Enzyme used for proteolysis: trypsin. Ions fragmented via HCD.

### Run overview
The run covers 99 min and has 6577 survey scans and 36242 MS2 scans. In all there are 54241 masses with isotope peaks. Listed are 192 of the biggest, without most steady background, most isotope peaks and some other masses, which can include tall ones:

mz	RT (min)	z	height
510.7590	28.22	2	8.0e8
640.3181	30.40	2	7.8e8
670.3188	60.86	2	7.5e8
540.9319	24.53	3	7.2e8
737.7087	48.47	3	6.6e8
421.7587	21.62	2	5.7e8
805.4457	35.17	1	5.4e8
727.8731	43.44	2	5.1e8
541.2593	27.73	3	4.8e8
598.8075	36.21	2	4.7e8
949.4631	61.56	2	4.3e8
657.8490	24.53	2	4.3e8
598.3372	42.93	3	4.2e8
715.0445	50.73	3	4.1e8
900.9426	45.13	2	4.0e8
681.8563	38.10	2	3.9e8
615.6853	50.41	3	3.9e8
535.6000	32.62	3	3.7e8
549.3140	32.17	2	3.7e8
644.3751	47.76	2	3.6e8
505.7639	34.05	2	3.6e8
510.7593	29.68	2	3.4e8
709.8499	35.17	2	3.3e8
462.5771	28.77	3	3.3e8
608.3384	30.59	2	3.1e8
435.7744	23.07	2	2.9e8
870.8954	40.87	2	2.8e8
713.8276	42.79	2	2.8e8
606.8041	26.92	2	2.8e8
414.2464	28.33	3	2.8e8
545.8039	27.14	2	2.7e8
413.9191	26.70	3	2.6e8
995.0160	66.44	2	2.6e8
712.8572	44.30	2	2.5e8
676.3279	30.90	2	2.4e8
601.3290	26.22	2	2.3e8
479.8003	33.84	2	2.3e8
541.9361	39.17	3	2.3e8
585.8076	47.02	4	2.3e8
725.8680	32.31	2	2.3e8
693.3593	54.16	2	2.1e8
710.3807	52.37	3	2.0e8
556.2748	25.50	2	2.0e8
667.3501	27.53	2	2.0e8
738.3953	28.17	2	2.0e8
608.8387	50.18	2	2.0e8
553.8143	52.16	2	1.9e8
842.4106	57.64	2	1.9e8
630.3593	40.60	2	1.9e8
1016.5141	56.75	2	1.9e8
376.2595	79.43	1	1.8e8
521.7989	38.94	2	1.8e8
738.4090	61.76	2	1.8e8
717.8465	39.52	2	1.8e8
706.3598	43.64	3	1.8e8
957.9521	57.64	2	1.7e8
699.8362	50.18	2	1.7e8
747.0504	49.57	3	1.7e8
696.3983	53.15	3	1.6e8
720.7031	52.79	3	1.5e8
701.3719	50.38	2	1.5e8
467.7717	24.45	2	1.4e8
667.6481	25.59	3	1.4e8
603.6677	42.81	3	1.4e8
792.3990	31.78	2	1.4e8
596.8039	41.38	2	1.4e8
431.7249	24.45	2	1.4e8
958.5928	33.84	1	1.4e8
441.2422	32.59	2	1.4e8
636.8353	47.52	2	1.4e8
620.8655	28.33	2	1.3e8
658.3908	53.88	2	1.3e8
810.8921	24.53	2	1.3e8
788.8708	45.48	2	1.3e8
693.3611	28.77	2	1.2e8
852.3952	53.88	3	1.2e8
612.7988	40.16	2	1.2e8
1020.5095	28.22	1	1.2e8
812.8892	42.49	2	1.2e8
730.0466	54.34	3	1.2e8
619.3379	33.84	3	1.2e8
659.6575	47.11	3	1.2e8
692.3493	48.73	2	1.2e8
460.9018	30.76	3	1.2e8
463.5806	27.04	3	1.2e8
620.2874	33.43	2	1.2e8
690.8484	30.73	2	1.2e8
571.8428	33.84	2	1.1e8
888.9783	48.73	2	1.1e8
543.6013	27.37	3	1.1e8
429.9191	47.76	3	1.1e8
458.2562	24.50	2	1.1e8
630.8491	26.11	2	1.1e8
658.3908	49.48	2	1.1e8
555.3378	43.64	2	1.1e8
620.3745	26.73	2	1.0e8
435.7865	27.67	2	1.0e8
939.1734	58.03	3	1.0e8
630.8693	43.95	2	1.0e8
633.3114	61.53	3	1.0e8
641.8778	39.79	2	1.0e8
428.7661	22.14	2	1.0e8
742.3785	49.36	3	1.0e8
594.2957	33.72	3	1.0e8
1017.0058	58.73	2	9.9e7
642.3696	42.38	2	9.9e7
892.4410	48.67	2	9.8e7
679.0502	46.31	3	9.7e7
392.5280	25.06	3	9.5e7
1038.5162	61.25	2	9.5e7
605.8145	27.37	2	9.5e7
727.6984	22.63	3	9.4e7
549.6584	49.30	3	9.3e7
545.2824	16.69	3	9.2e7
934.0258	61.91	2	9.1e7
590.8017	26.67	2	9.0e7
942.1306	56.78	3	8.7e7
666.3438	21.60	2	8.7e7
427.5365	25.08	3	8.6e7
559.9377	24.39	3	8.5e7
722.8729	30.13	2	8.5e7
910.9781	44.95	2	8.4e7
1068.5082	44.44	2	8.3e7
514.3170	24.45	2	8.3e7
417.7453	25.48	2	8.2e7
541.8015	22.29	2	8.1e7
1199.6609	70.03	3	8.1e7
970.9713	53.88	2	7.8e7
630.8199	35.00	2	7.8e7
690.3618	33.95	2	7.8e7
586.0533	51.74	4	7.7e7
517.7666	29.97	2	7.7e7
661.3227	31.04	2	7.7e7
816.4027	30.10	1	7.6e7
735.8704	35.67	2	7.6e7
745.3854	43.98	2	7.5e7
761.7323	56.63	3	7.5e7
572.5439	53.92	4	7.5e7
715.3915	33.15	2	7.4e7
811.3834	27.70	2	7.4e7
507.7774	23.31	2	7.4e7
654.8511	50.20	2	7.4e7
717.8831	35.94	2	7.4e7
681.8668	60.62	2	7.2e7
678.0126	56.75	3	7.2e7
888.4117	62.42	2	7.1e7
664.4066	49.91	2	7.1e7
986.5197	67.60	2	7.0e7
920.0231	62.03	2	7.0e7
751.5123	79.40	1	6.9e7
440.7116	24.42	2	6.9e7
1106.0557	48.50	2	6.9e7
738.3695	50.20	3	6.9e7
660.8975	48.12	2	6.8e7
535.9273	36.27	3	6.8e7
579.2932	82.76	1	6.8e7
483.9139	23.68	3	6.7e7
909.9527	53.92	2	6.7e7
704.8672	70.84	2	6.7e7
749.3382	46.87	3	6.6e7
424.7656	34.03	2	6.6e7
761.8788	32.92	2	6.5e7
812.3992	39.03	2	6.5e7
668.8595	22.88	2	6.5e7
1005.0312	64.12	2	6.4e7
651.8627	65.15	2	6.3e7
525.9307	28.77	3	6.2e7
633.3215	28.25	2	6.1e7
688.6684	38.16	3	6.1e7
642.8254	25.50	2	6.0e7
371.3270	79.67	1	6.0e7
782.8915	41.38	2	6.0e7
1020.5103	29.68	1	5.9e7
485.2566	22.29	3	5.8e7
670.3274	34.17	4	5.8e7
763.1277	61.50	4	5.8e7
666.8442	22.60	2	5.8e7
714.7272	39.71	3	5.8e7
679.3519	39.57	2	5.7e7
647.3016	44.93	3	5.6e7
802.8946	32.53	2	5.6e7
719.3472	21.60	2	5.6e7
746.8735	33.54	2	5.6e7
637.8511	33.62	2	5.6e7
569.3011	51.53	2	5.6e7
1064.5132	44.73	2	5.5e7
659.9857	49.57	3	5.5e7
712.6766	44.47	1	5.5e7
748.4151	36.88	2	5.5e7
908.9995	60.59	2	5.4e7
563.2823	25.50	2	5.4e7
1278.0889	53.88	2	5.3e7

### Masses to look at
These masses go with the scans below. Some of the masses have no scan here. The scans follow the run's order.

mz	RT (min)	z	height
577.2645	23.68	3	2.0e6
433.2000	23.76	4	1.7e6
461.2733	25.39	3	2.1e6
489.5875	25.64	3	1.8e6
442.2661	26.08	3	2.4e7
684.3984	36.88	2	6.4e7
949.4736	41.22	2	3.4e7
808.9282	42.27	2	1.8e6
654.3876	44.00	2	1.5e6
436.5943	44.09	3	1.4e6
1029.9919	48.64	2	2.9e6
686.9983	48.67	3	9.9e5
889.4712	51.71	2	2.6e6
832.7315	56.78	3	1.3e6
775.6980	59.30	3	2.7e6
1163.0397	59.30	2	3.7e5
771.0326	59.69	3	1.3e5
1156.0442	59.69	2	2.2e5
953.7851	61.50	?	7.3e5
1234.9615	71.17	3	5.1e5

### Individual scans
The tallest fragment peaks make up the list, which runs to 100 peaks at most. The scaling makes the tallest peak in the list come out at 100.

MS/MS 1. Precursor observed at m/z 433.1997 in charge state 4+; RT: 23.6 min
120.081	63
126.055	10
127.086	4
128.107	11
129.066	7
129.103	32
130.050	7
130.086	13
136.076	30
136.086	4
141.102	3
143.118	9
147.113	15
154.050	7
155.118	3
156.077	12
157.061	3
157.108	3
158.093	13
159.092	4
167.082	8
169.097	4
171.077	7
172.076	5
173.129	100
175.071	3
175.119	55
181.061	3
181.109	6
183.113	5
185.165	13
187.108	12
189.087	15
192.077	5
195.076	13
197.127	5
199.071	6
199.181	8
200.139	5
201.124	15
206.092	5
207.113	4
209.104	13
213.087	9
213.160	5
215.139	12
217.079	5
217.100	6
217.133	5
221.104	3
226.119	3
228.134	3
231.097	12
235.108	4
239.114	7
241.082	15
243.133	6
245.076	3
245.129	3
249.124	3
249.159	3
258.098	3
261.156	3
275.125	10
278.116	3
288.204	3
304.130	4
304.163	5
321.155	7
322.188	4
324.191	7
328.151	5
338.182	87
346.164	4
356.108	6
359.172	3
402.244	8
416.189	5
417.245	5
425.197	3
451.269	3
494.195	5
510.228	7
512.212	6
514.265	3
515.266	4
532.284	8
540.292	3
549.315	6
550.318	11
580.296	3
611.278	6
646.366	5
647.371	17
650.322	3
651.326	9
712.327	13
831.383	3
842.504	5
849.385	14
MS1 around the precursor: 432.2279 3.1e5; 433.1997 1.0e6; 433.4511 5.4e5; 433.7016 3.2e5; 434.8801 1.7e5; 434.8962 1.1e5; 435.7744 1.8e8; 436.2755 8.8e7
Sequence: SLEEDVAHHTTGDYR - moderate, 75%; or SIEEDVAHHTTGDYR - very low, 25%
Leucine and isoleucine cannot be told apart here.
What each peak is under the best match:
  175.119 y1+ +R
  338.182 y2+ +Y
  510.228 y4+ +GD
  611.278 y5+ +T
  712.327 y6+ +T
  849.385 y7+ +H
  425.197 y7++
  201.124 b2+ +SL
  157.108 y1-H2O+
  158.093 y1-NH3+
  321.155 y2-NH3+
  416.189 y7-H2O++
  183.113 b2-H2O+
  173.129 a2+
  346.164 int. AHH
  136.076 immonium Y

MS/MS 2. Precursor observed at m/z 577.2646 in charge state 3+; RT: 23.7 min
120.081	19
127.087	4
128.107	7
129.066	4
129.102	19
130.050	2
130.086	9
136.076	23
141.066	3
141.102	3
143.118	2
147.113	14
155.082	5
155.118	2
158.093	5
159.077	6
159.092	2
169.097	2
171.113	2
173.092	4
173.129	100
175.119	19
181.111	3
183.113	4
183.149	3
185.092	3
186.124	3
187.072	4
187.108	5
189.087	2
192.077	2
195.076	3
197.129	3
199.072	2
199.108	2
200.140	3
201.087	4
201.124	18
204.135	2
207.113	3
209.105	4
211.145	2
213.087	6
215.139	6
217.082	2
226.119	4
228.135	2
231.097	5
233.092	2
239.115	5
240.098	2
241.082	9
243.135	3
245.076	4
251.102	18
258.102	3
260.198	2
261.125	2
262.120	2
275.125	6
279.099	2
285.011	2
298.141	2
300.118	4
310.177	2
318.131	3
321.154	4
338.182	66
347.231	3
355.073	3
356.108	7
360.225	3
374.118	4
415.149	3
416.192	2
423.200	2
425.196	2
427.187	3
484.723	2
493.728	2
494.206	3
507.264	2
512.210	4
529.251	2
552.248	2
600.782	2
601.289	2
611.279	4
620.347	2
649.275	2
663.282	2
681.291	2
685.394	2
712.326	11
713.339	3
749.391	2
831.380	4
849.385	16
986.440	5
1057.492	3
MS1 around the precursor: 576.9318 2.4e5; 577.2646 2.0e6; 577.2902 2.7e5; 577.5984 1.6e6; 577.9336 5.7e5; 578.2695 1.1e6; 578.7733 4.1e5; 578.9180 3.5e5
Sequence: SLEEDVAHHTTGDYR - moderate, 75%; or SIEEDVAHHTTGDYR - very low, 25%
Leucine and isoleucine cannot be told apart here.
What each peak is under the best match:
  175.119 y1+ +R
  338.182 y2+ +Y
  611.279 y5+ +TGD
  712.326 y6+ +T
  849.385 y7+ +H
  425.196 y7++
  986.440 y8+ +H
  493.728 y8++
  1057.492 y9+ +A
  201.124 b2+ +SL
  158.093 y1-NH3+
  321.154 y2-NH3+
  831.380 y7-H2O+
  416.192 y7-H2O++
  484.723 y8-H2O++
  183.113 b2-H2O+
  173.129 a2+
  141.066 int. TG-H2O
  143.118 int. VA-CO
  159.077 int. TG
  171.113 int. VA
  181.111 int. AH-CO
  209.105 int. AH
  215.139 int. LE-CO
  217.082 int. ED-CO
  239.115 int. HT
  243.135 int. LE
  245.076 int. ED
  251.102 int. DY-CO
  275.125 int. HH
  279.099 int. DY
  356.108 int. EED-H2O
  374.118 int. EED
  423.200 int. DVAH
  136.076 immonium Y

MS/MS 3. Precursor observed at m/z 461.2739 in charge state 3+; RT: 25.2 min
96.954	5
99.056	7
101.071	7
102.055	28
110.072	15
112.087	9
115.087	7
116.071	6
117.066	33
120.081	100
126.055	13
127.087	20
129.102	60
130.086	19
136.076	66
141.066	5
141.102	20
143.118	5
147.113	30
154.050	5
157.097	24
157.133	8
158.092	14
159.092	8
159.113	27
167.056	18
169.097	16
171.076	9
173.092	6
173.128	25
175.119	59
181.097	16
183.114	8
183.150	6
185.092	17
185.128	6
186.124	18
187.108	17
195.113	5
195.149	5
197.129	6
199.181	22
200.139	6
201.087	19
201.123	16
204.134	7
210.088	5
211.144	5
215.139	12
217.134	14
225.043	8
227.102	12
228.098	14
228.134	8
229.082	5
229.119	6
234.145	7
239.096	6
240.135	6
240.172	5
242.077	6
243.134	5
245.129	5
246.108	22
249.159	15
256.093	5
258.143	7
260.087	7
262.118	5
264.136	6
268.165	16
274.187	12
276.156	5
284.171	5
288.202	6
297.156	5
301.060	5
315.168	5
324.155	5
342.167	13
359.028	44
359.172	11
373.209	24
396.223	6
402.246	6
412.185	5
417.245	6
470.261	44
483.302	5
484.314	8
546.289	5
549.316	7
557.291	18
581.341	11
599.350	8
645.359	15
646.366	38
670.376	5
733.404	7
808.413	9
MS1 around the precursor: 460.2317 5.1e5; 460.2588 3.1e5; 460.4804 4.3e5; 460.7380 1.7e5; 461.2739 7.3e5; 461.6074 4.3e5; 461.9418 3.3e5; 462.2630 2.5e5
Sequence: [+57.0215]-VKGGLSIISPPEK - moderate, 75%; or VK[+57.0215]GGLSIISPPEK - very low, 10%
The site of the modification is ambiguous.
What each peak is under the best match:
  147.113 y1+ +K
  276.156 y2+ +E
  373.209 y3+ +P
  187.108 y3++
  470.261 y4+ +P
  557.291 y5+ +S
  670.376 y6+ +I
  549.316 y11++
  157.097 b1+ +[+57.0215]-V
  599.350 b6+
  130.086 y1-NH3+
  258.143 y2-H2O+
  268.165 b2-NH3+
  581.341 b6-H2O+
  129.102 a1+
  228.134 int. GGL
  315.168 int. GGLS
  324.155 int. PPE
  102.055 immonium E

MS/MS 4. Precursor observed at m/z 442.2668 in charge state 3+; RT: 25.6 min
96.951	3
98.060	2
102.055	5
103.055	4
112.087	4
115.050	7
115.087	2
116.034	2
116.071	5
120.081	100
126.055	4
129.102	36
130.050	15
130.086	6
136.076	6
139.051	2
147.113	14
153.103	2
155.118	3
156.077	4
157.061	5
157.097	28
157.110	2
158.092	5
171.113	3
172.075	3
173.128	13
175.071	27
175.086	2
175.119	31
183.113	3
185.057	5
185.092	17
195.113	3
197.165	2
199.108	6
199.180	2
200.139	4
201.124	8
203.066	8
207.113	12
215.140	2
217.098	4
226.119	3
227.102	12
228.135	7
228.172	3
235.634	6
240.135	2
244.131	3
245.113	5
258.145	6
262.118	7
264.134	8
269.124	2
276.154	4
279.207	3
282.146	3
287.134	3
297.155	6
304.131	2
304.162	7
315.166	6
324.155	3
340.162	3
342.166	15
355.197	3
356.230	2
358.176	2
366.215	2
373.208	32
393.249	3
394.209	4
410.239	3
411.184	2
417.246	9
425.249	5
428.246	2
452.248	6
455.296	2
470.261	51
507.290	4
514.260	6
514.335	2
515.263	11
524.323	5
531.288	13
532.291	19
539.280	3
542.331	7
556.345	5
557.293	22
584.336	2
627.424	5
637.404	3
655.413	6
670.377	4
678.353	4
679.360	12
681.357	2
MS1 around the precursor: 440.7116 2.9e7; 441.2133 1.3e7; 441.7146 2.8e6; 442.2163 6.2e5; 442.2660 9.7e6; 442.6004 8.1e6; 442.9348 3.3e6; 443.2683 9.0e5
Sequence: VKGGLSIISPPEK - very high, 99%
What each peak is:
  147.113 y1+ +K
  276.154 y2+ +E
  373.208 y3+ +P
  470.261 y4+ +P
  235.634 y4++
  557.293 y5+ +S
  670.377 y6+ +I
  228.172 b2+ +VK
  455.296 b5+ +GGL
  542.331 b6+ +S
  655.413 b7+ +I
  129.102 y1-H2O+
  130.086 y1-NH3+
  258.145 y2-H2O+
  355.197 y3-H2O+
  452.248 y4-H2O+
  539.280 y5-H2O+
  524.323 b6-H2O+
  637.404 b7-H2O+
  514.335 a6+
  228.135 int. GGL
  264.134 int. SPP-H2O
  282.146 int. SPP
  315.166 int. GGLS
  324.155 int. PPE
  356.230 int. KGGL
  411.184 int. SPPE
  102.055 immonium E

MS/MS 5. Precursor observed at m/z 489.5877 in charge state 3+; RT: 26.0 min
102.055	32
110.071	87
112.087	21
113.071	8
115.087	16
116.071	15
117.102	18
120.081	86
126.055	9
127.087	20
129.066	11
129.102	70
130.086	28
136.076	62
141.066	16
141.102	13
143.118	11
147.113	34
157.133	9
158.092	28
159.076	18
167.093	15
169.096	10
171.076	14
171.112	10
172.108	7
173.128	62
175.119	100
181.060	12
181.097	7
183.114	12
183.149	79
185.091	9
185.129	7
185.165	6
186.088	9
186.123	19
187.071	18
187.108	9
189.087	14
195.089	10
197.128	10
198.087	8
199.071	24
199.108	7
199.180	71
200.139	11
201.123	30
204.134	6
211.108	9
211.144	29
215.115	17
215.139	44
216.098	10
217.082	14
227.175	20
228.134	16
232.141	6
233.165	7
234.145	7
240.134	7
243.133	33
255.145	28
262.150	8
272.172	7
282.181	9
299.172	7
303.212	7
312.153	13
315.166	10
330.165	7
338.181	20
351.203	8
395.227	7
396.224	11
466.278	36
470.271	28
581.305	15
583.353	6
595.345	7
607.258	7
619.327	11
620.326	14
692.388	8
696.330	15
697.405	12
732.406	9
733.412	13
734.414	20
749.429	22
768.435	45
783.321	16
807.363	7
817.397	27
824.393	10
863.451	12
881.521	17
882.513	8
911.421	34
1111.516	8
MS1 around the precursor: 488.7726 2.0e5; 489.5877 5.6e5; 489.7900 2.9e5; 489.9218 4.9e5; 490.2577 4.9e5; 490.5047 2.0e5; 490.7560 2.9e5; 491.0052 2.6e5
Sequence: LLESLSQDDYRK - very high, 99%
What each peak is:
  147.113 y1+ +K
  303.212 y2+ +R
  466.278 y3+ +Y
  581.305 y4+ +D
  696.330 y5+ +D
  824.393 y6+ +Q
  911.421 y7+ +S
  227.175 b2+ +LL
  129.102 y1-H2O+
  130.086 y1-NH3+
  807.363 y6-NH3+
  199.180 a2+
  102.055 immonium E
  112.087 immonium R-NH3
  136.076 immonium Y

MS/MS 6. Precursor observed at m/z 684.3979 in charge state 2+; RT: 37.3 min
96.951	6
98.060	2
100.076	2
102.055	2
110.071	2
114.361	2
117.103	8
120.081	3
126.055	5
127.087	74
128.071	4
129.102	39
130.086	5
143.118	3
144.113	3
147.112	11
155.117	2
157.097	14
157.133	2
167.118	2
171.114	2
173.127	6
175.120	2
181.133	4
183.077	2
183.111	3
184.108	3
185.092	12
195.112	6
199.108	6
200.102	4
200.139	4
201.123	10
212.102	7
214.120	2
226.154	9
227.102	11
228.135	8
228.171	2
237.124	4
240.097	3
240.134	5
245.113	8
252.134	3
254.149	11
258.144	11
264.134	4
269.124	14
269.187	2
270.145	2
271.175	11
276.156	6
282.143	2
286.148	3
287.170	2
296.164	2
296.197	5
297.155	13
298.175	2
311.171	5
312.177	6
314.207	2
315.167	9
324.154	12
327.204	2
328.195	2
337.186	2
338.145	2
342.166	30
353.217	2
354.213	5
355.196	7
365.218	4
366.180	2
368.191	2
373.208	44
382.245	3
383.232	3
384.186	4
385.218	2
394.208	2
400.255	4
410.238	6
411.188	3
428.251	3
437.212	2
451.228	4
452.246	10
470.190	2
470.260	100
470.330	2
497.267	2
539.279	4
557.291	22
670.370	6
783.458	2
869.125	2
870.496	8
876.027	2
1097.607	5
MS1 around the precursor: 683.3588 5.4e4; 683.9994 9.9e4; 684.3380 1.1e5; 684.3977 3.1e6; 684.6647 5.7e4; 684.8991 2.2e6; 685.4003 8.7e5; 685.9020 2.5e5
Against scan 4, this peptide measures about 43.00 Da heavier. Recurring here: that scan's y1+, y2+, y3+, y4+, y5+ and y6+. Shifted by that mass: scan 4's b2+ to 271.175.
Sequence: [+43.0058]-VKGGLSIISPPEK - low, 60%; or VK[+43.0058]GGLSIISPPEK - very low, 25%
The site of the modification is ambiguous.
What each peak is under the best match:
  147.112 y1+ +K
  276.156 y2+ +E
  373.208 y3+ +P
  470.260 y4+ +P
  557.291 y5+ +S
  670.370 y6+ +I
  783.458 y7+ +I
  870.496 y8+ +S
  1097.607 y11+ +GGL
  271.175 b2+ +[+43.0058]-VK
  328.195 b3+ +G
  385.218 b4+ +G
  129.102 y1-H2O+
  130.086 y1-NH3+
  258.144 y2-H2O+
  355.196 y3-H2O+
  452.246 y4-H2O+
  539.279 y5-H2O+
  383.232 y7-H2O++
  254.149 b2-NH3+
  311.171 b3-NH3+
  368.191 b4-NH3+
  228.135 int. GGL
  264.134 int. SPP-H2O
  282.143 int. SPP
  296.197 int. LSI-H2O
  298.175 int. ISP
  314.207 int. LSI
  315.167 int. GGLS
  324.154 int. PPE
  411.188 int. SPPE
  102.055 immonium E

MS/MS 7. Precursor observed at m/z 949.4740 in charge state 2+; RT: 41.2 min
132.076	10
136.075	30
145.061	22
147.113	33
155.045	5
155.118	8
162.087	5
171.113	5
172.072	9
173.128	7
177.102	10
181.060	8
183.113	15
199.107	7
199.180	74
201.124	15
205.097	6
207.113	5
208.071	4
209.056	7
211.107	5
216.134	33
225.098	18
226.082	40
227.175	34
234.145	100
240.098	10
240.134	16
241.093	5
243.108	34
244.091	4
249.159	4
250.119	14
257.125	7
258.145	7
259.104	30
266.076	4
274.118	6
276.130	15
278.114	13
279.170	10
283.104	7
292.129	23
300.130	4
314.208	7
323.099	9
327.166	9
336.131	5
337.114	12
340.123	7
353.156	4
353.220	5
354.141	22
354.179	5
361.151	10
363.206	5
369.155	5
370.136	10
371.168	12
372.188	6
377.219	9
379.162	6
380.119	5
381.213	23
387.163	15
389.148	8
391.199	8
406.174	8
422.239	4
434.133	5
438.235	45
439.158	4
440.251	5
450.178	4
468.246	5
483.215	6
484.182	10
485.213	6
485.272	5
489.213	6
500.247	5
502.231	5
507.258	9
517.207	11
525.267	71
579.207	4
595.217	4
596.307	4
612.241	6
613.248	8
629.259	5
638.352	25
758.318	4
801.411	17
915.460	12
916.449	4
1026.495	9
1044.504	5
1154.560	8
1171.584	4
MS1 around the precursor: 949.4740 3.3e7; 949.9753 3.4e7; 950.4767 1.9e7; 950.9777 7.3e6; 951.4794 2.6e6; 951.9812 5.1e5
Sequence: LLSGNQNQQNYLSGFSK - very high, 99%
What each peak is:
  147.113 y1+ +K
  234.145 y2+ +S
  381.213 y3+ +F
  438.235 y4+ +G
  525.267 y5+ +S
  638.352 y6+ +L
  801.411 y7+ +Y
  915.460 y8+ +N
  1171.584 y10+ +QQ
  227.175 b2+ +LL
  314.208 b3+ +S
  485.272 b5+ +GN
  216.134 y2-H2O+
  363.206 y3-H2O+
  507.258 y5-H2O+
  1026.495 y9-NH3+
  1154.560 y10-NH3+
  353.220 b4-H2O+
  468.246 b5-NH3+
  596.307 b6-NH3+
  199.180 a2+
  145.061 int. SG
  172.072 int. GN
  173.128 int. LS-CO
  177.102 int. GF-CO
  183.113 int. LS-H2O
  201.124 int. LS
  205.097 int. GF
  240.134 int. LSG-H2O
  241.093 int. SGN-H2O
  243.108 int. NQ
  250.119 int. NY-CO
  257.125 int. QQ
  258.145 int. LSG
  259.104 int. SGN
  274.118 int. SGF-H2O
  278.114 int. NY
  292.129 int. SGF
  300.130 int. GNQ
  371.168 int. QNQ
  372.188 int. LSGN
  379.162 int. SGFS
  387.163 int. SGNQ
  391.199 int. NYL
  406.174 int. QNY
  485.213 int. NQNQ
  136.075 immonium Y

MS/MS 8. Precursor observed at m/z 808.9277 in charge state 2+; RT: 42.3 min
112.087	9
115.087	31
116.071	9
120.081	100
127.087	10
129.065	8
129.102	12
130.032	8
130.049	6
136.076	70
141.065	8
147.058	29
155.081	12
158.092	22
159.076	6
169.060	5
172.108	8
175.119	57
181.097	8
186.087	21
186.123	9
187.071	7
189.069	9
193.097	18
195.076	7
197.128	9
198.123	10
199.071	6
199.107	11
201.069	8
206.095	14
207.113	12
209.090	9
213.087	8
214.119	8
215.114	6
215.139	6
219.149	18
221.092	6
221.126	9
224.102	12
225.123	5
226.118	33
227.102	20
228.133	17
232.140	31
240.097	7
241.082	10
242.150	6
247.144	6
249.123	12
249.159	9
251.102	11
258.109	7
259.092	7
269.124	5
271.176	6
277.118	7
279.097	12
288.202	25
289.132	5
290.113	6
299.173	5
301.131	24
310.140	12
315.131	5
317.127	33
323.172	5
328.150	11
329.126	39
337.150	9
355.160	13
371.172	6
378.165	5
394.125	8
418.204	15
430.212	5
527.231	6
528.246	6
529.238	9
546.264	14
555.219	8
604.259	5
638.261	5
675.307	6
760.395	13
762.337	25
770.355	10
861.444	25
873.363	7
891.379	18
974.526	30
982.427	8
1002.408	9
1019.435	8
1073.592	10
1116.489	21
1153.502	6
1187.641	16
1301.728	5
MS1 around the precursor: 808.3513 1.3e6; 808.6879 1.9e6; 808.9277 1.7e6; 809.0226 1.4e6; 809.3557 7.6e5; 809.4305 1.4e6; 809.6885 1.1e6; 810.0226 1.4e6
Sequence: MGQLNVLTGTQGEIR - very high, 99%
What each peak is:
  175.119 y1+ +R
  288.202 y2+ +I
  760.395 y7+
  861.444 y8+ +T
  974.526 y9+ +L
  1073.592 y10+ +V
  1187.641 y11+ +N
  189.069 b2+ +MG
  317.127 b3+ +Q
  430.212 b4+ +L
  158.092 y1-NH3+
  271.176 y2-NH3+
  527.231 b5-NH3+
  289.132 a3+
  112.087 immonium R-NH3

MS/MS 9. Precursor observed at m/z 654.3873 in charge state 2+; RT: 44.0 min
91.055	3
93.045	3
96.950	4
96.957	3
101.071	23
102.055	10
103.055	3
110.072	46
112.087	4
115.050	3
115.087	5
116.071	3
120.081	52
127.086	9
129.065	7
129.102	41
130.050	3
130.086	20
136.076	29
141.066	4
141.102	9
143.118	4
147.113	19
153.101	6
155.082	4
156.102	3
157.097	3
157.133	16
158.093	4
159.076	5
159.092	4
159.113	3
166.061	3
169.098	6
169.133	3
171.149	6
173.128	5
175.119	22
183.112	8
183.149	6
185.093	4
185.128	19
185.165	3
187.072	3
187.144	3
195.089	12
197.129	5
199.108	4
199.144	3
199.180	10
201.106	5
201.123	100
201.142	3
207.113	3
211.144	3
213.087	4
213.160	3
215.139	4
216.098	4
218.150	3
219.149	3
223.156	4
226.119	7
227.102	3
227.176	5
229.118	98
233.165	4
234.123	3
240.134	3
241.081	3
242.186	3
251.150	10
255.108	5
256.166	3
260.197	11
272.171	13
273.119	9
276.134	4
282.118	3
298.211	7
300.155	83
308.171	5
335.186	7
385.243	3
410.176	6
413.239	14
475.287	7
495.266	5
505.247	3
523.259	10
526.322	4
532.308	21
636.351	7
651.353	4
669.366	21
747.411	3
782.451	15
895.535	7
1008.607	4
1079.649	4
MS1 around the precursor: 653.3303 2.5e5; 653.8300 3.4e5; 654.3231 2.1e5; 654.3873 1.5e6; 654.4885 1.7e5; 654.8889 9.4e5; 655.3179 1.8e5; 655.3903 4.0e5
Sequence: DLALILHGSQLK - very high, 99%
What each peak is:
  147.113 y1+ +K
  260.197 y2+ +L
  475.287 y4+ +SQ
  532.308 y5+ +G
  669.366 y6+ +H
  335.186 y6++
  782.451 y7+ +L
  895.535 y8+ +I
  1079.649 y10+ +AL
  229.118 b2+ +DL
  300.155 b3+ +A
  413.239 b4+ +L
  526.322 b5+ +I
  129.102 y1-H2O+
  130.086 y1-NH3+
  242.186 y2-H2O+
  651.353 y6-H2O+
  201.123 a2+
  385.243 a4+
  157.133 int. LA-CO
  185.128 int. LA
  195.089 int. HG
  199.180 int. LI-CO
  216.098 int. SQ
  223.156 int. LH-CO
  227.176 int. LI
  251.150 int. LH
  255.108 int. GSQ-H2O
  273.119 int. GSQ
  282.118 int. HGS
  298.211 int. LAL
  308.171 int. LHG
  410.176 int. HGSQ
  101.071 immonium Q
  110.072 immonium H

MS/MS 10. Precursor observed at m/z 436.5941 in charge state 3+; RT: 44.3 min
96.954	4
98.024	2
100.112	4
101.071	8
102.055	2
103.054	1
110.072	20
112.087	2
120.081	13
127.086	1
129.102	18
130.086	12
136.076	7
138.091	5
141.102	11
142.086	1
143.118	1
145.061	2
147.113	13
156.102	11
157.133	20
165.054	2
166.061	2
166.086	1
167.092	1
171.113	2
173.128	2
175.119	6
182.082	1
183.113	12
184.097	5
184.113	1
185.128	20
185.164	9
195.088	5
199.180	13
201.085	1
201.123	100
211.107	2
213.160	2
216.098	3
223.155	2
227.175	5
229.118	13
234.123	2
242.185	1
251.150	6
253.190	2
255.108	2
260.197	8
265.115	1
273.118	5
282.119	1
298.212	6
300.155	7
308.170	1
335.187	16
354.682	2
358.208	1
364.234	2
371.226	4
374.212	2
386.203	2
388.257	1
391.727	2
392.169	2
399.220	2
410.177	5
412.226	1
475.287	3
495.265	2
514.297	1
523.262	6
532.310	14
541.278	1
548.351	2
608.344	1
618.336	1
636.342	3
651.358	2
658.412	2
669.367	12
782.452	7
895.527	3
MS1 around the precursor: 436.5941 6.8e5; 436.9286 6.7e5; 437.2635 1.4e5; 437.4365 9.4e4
The same neutral mass as scan 9, in a different charge state and at about the same time. Shared peaks include that scan's y1+, y2+, y4+, y5+, y6+, y6++, y7+ and y8+.
Sequence: DLALILHGSQLK - very high, 99%
What each peak is:
  147.113 y1+ +K
  260.197 y2+ +L
  388.257 y3+ +Q
  475.287 y4+ +S
  532.310 y5+ +G
  669.367 y6+ +H
  335.187 y6++
  782.452 y7+ +L
  391.727 y7++
  895.527 y8+ +I
  229.118 b2+ +DL
  300.155 b3+ +A
  129.102 y1-H2O+
  130.086 y1-NH3+
  242.185 y2-H2O+
  371.226 y3-NH3+
  514.297 y5-H2O+
  651.358 y6-H2O+
  211.107 b2-H2O+
  201.123 a2+
  145.061 int. GS
  157.133 int. LA-CO
  167.092 int. HG-CO
  185.128 int. LA
  195.088 int. HG
  199.180 int. LI-CO
  216.098 int. SQ
  223.155 int. LH-CO
  227.175 int. LI
  251.150 int. LH
  255.108 int. GSQ-H2O
  273.118 int. GSQ
  282.119 int. HGS
  298.212 int. LAL
  308.170 int. LHG
  364.234 int. ILH
  386.203 int. GSQL
  410.177 int. HGSQ
  101.071 immonium Q
  110.072 immonium H

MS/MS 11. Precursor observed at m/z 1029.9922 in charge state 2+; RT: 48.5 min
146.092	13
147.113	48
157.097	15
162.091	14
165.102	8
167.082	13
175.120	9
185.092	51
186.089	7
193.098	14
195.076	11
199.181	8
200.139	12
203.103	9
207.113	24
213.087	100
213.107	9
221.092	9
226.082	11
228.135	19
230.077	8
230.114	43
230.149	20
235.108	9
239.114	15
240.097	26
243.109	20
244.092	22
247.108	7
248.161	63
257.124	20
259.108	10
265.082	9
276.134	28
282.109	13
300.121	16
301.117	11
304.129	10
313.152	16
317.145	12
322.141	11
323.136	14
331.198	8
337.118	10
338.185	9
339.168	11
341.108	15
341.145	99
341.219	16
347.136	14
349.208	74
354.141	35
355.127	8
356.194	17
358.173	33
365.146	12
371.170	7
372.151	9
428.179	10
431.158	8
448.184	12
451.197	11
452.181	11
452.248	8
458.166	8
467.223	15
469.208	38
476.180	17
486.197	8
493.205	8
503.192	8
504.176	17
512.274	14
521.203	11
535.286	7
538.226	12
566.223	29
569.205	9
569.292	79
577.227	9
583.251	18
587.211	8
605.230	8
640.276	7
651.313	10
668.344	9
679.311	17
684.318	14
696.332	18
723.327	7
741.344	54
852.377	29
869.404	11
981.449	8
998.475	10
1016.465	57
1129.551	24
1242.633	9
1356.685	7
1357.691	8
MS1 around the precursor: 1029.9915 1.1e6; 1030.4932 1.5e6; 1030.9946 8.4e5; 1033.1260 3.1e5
Sequence: FSPDQQNLIFQGDGYTTK - very high, 99%
What each peak is:
  147.113 y1+ +K
  248.161 y2+ +T
  349.208 y3+ +T
  512.274 y4+ +Y
  569.292 y5+ +G
  684.318 y6+ +D
  741.344 y7+ +G
  869.404 y8+ +Q
  1016.465 y9+ +F
  1129.551 y10+ +I
  1242.633 y11+ +L
  1356.685 y12+ +N
  235.108 b2+ +FS
  230.149 y2-H2O+
  331.198 y3-H2O+
  723.327 y7-H2O+
  852.377 y8-NH3+
  998.475 y9-H2O+
  207.113 a2+
  230.077 int. GDG
  282.109 int. SPD-H2O
  300.121 int. SPD
  301.117 int. QGD
  304.129 int. GYT-H2O
  322.141 int. GYT
  341.145 int. PDQ
  341.219 int. NLI
  356.194 int. QNL
  371.170 int. QQN
  372.151 int. DQQ
  428.179 int. SPDQ
  448.184 int. FQGD
  486.197 int. DQQN
  583.251 int. PDQQN
  696.332 int. PDQQNL
  1357.691 y12+ isotope

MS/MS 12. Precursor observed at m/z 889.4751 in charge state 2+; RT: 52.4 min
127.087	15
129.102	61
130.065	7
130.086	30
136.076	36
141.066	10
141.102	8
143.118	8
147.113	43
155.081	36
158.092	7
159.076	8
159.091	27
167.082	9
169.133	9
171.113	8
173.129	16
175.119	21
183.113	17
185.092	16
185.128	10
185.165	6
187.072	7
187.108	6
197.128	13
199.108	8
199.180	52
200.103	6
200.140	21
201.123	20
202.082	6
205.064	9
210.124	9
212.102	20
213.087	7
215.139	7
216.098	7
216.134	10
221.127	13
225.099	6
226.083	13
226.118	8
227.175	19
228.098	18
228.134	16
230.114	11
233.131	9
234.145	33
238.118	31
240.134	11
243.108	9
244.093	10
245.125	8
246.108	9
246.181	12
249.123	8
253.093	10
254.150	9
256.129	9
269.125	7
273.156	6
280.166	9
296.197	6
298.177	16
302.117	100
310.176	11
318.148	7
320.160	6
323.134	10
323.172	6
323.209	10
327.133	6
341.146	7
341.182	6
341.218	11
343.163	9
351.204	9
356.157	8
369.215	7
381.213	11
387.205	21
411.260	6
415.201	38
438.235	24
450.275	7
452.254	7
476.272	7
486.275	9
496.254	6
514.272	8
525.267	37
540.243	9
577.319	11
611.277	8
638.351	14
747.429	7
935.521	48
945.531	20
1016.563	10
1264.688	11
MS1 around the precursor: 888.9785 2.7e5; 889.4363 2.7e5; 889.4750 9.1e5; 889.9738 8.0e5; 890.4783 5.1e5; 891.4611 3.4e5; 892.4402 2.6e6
Sequence: PGM[+15.9949]LVTFAPTGLTTEVK - very high, 99%
What each peak is:
  147.113 y1+ +K
  246.181 y2+ +V
  476.272 y4+ +TE
  577.319 y5+ +T
  747.429 y7+ +GL
  945.531 y9+ +PT
  1016.563 y10+ +A
  1264.688 y12+ +TF
  155.081 b2+ +PG
  302.117 b3+ +M[+15.9949]
  415.201 b4+ +L
  514.272 b5+ +V
  129.102 y1-H2O+
  130.086 y1-NH3+
  238.118 b3-CH4SO+
  351.204 b4-CH4SO+
  450.275 b5-CH4SO+
  496.254 b5-H2O+
  127.087 a2+
  387.205 a4+
  486.275 a5+
  256.129 int. PTG
  318.148 int. GM[+15.9949]L
  320.160 int. TFA
  369.215 int. PTGL

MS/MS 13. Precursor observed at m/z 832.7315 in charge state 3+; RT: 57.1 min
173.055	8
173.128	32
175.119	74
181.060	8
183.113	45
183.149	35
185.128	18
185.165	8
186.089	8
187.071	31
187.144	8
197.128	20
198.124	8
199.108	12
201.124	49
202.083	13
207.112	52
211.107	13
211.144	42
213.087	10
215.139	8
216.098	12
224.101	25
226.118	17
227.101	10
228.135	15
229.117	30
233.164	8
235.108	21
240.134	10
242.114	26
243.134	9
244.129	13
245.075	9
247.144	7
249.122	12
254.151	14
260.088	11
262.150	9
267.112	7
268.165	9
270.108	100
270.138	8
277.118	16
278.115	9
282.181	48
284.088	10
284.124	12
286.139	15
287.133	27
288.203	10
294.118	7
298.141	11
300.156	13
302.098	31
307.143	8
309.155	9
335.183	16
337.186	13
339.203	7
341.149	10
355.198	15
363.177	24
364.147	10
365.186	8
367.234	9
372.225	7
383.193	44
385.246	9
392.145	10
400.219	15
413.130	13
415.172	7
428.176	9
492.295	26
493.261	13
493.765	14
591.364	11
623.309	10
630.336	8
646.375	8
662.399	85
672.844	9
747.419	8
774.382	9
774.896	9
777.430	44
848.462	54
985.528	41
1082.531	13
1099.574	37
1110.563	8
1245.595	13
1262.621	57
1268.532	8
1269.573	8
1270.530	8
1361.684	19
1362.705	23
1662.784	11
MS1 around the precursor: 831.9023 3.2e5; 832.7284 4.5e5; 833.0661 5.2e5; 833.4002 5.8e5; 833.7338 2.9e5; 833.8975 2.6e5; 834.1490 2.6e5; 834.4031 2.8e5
Sequence: K[+43.0058]DIASFEDGEVYNHADAVGFIR - moderate, 65%; or [+43.0058]-KDIASFEDGEVYNHADAVGFIR - very low, 20%
The site of the modification is ambiguous.
What each peak is under the best match:
  175.119 y1+ +R
  288.203 y2+ +I
  492.295 y4+ +GF
  591.364 y5+ +V
  662.399 y6+ +A
  777.430 y7+ +D
  848.462 y8+ +A
  985.528 y9+ +H
  493.261 y9++
  1099.574 y10+ +N
  1262.621 y11+ +Y
  1361.684 y12+ +V
  774.382 y14++ +GE
  1662.784 y15+ +D
  287.133 b2+ +K[+43.0058]D
  400.219 b3+ +I
  1082.531 y10-NH3+
  1245.595 y11-NH3+
  623.309 y11-NH3++
  672.844 y12-NH3++
  270.108 b2-NH3+
  383.193 b3-NH3+
  372.225 a3+
  228.135 int. AVG
  284.088 int. EDG-H2O
  286.139 int. GEV
  300.156 int. DIA
  302.098 int. EDG
  392.145 int. FED
  415.172 int. YNH
  493.765 y9++ isotope

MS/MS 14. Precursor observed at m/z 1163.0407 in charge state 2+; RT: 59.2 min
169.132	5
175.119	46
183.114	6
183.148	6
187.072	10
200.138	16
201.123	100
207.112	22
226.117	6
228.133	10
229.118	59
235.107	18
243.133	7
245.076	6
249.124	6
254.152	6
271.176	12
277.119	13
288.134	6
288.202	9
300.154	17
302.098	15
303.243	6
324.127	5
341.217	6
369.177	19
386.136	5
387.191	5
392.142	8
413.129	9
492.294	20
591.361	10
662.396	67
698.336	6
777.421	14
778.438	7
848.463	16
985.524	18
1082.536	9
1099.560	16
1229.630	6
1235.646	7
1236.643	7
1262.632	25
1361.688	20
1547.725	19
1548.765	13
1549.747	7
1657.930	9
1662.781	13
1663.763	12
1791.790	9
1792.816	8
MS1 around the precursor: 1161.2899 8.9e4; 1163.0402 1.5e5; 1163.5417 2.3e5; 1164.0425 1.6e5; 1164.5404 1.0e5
Sequence: DIASFEDGEVYNHADAVGFIR - very high, 99%
What each peak is:
  175.119 y1+ +R
  288.202 y2+ +I
  492.294 y4+ +GF
  591.361 y5+ +V
  662.396 y6+ +A
  777.421 y7+ +D
  848.463 y8+ +A
  985.524 y9+ +H
  1099.560 y10+ +N
  1262.632 y11+ +Y
  1361.688 y12+ +V
  1662.781 y15+ +DGE
  229.118 b2+ +DI
  300.154 b3+ +A
  387.191 b4+ +S
  271.176 y2-NH3+
  1082.536 y10-NH3+
  369.177 b4-H2O+
  201.123 a2+
  187.072 int. GE
  207.112 int. SF-CO
  228.133 int. AVG
  235.107 int. SF
  245.076 int. ED
  249.124 int. FE-CO
  277.119 int. FE
  302.098 int. EDG
  324.127 int. HAD
  392.142 int. FED

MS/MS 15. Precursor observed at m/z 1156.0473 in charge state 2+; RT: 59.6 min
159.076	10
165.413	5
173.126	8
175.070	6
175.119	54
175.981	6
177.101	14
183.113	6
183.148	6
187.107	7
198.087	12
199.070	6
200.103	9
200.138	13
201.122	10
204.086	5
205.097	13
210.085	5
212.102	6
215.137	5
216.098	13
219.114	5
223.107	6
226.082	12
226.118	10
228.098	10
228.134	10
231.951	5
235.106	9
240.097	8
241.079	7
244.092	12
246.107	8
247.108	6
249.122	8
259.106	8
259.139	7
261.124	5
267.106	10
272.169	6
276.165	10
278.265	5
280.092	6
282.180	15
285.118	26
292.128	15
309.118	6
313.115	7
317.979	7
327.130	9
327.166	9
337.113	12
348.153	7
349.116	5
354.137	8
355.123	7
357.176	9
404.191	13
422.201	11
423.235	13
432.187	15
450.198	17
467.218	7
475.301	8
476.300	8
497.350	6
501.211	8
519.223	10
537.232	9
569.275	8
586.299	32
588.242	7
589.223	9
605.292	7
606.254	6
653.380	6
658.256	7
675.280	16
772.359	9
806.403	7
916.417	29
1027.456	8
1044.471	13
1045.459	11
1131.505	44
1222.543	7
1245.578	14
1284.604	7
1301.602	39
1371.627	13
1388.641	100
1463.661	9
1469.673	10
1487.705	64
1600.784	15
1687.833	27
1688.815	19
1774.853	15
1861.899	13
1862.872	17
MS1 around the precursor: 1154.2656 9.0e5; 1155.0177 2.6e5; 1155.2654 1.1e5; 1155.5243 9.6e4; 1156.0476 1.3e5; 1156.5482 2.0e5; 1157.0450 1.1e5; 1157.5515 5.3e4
Sequence: SGTGFSSSIVSGLSQGSGEYFTR - very high, 99%
What each peak is:
  175.119 y1+ +R
  276.165 y2+ +T
  423.235 y3+ +F
  586.299 y4+ +Y
  772.359 y6+ +GE
  916.417 y8+ +GS
  1044.471 y9+ +Q
  1131.505 y10+ +S
  1301.602 y12+ +GL
  1388.641 y13+ +S
  1487.705 y14+ +V
  1600.784 y15+ +I
  1687.833 y16+ +S
  1774.853 y17+ +S
  1861.899 y18+ +S
  246.107 b3+ +SGT
  450.198 b5+ +GF
  537.232 b6+ +S
  259.139 y2-NH3+
  569.275 y4-NH3+
  1027.456 y9-NH3+
  1284.604 y12-NH3+
  1371.627 y13-NH3+
  228.098 b3-H2O+
  285.118 b4-H2O+
  432.187 b5-H2O+
  519.223 b6-H2O+
  606.254 b7-H2O+
  422.201 a5+
  159.076 int. GT
  173.126 int. SI-CO
  175.070 int. SS
  177.101 int. GF-CO
  183.113 int. SI-H2O
  187.107 int. VS
  198.087 int. SQ-H2O
  201.122 int. SI
  205.097 int. GF
  216.098 int. SQ
  235.106 int. FS
  249.122 int. FT
  292.128 int. GFS

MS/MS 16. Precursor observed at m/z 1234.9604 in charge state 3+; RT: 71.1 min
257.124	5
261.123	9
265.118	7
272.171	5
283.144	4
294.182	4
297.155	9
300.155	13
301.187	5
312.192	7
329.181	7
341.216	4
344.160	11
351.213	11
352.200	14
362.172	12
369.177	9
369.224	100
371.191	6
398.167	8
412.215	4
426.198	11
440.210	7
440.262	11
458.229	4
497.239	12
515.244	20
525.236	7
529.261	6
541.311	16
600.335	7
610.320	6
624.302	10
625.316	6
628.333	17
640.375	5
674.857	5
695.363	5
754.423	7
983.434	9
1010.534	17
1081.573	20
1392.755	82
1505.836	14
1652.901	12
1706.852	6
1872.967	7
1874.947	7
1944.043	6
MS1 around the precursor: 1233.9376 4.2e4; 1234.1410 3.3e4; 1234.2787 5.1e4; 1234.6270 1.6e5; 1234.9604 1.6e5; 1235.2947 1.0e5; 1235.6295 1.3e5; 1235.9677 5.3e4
Sequence: not identified

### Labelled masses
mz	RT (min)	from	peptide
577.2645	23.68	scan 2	SLEEDVAHHTTGDYR (I or L uncertain)
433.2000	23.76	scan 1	SLEEDVAHHTTGDYR (I or L uncertain)
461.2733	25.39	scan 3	[+57.0215]-VKGGLSIISPPEK (site uncertain)
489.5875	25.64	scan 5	LLESLSQDDYRK
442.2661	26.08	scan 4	VKGGLSIISPPEK
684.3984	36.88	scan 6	[+43.0058]-VKGGLSIISPPEK (site uncertain)
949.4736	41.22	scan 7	LLSGNQNQQNYLSGFSK
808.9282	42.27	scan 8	MGQLNVLTGTQGEIR
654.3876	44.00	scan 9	DLALILHGSQLK
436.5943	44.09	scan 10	DLALILHGSQLK
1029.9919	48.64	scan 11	FSPDQQNLIFQGDGYTTK
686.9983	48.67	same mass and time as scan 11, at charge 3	FSPDQQNLIFQGDGYTTK
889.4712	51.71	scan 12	PGM[+15.9949]LVTFAPTGLTTEVK
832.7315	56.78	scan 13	K[+43.0058]DIASFEDGEVYNHADAVGFIR (site uncertain)
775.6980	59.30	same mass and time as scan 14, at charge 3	DIASFEDGEVYNHADAVGFIR
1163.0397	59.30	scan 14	DIASFEDGEVYNHADAVGFIR
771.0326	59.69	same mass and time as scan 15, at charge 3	SGTGFSSSIVSGLSQGSGEYFTR
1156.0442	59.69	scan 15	SGTGFSSSIVSGLSQGSGEYFTR
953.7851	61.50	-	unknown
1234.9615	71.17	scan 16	unknown